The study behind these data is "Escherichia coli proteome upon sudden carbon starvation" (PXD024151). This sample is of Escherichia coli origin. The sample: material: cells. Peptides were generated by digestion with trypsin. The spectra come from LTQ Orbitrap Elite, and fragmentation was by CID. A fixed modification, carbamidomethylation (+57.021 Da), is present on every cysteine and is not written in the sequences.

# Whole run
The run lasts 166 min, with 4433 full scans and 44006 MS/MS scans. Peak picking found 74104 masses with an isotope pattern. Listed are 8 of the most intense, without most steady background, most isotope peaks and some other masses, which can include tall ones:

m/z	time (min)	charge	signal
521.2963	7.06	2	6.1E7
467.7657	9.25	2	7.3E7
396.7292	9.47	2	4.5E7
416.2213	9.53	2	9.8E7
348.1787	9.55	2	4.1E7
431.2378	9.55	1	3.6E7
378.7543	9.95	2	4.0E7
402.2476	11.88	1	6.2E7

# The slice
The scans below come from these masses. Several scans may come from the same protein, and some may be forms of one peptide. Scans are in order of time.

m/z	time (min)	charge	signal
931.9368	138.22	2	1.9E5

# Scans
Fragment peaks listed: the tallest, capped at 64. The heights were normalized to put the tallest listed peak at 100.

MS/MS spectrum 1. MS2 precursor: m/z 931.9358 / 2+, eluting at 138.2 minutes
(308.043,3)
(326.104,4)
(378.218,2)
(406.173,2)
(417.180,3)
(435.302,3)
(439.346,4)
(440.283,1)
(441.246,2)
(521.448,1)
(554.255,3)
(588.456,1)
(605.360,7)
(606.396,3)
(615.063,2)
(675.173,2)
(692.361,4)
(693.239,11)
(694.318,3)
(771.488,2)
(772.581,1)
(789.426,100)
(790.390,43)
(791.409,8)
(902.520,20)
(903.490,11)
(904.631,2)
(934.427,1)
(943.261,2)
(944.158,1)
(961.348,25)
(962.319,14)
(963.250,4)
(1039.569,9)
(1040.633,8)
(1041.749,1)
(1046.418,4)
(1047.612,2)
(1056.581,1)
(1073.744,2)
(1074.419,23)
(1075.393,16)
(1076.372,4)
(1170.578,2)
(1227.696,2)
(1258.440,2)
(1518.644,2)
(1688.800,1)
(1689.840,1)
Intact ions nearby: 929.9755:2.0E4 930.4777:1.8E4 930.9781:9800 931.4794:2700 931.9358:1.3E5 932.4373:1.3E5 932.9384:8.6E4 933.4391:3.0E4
Annotation:
605.360 → y5
692.361 → y6 +S
789.426 → y7 +P
902.520 → y8 +L
1039.569 → y9 +H
1170.578 → y10 +M
406.173 → b3 +(pyro)-QFF
693.239 → b6 +DDG
961.348 → b8 +MH
1074.419 → b9 +L
1518.644 → b13
1688.800 → b15 +GI
Best candidate: (pyro)-QFFDDGMHLPSPYGIR
Assignment confidence: 0.99
Source protein: Aerobic glycerol-3-phosphate dehydrogenase (glpD, P13035)

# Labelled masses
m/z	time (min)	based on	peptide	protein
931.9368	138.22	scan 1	(pyro)-QFFDDGMHLPSPYGIR	glpD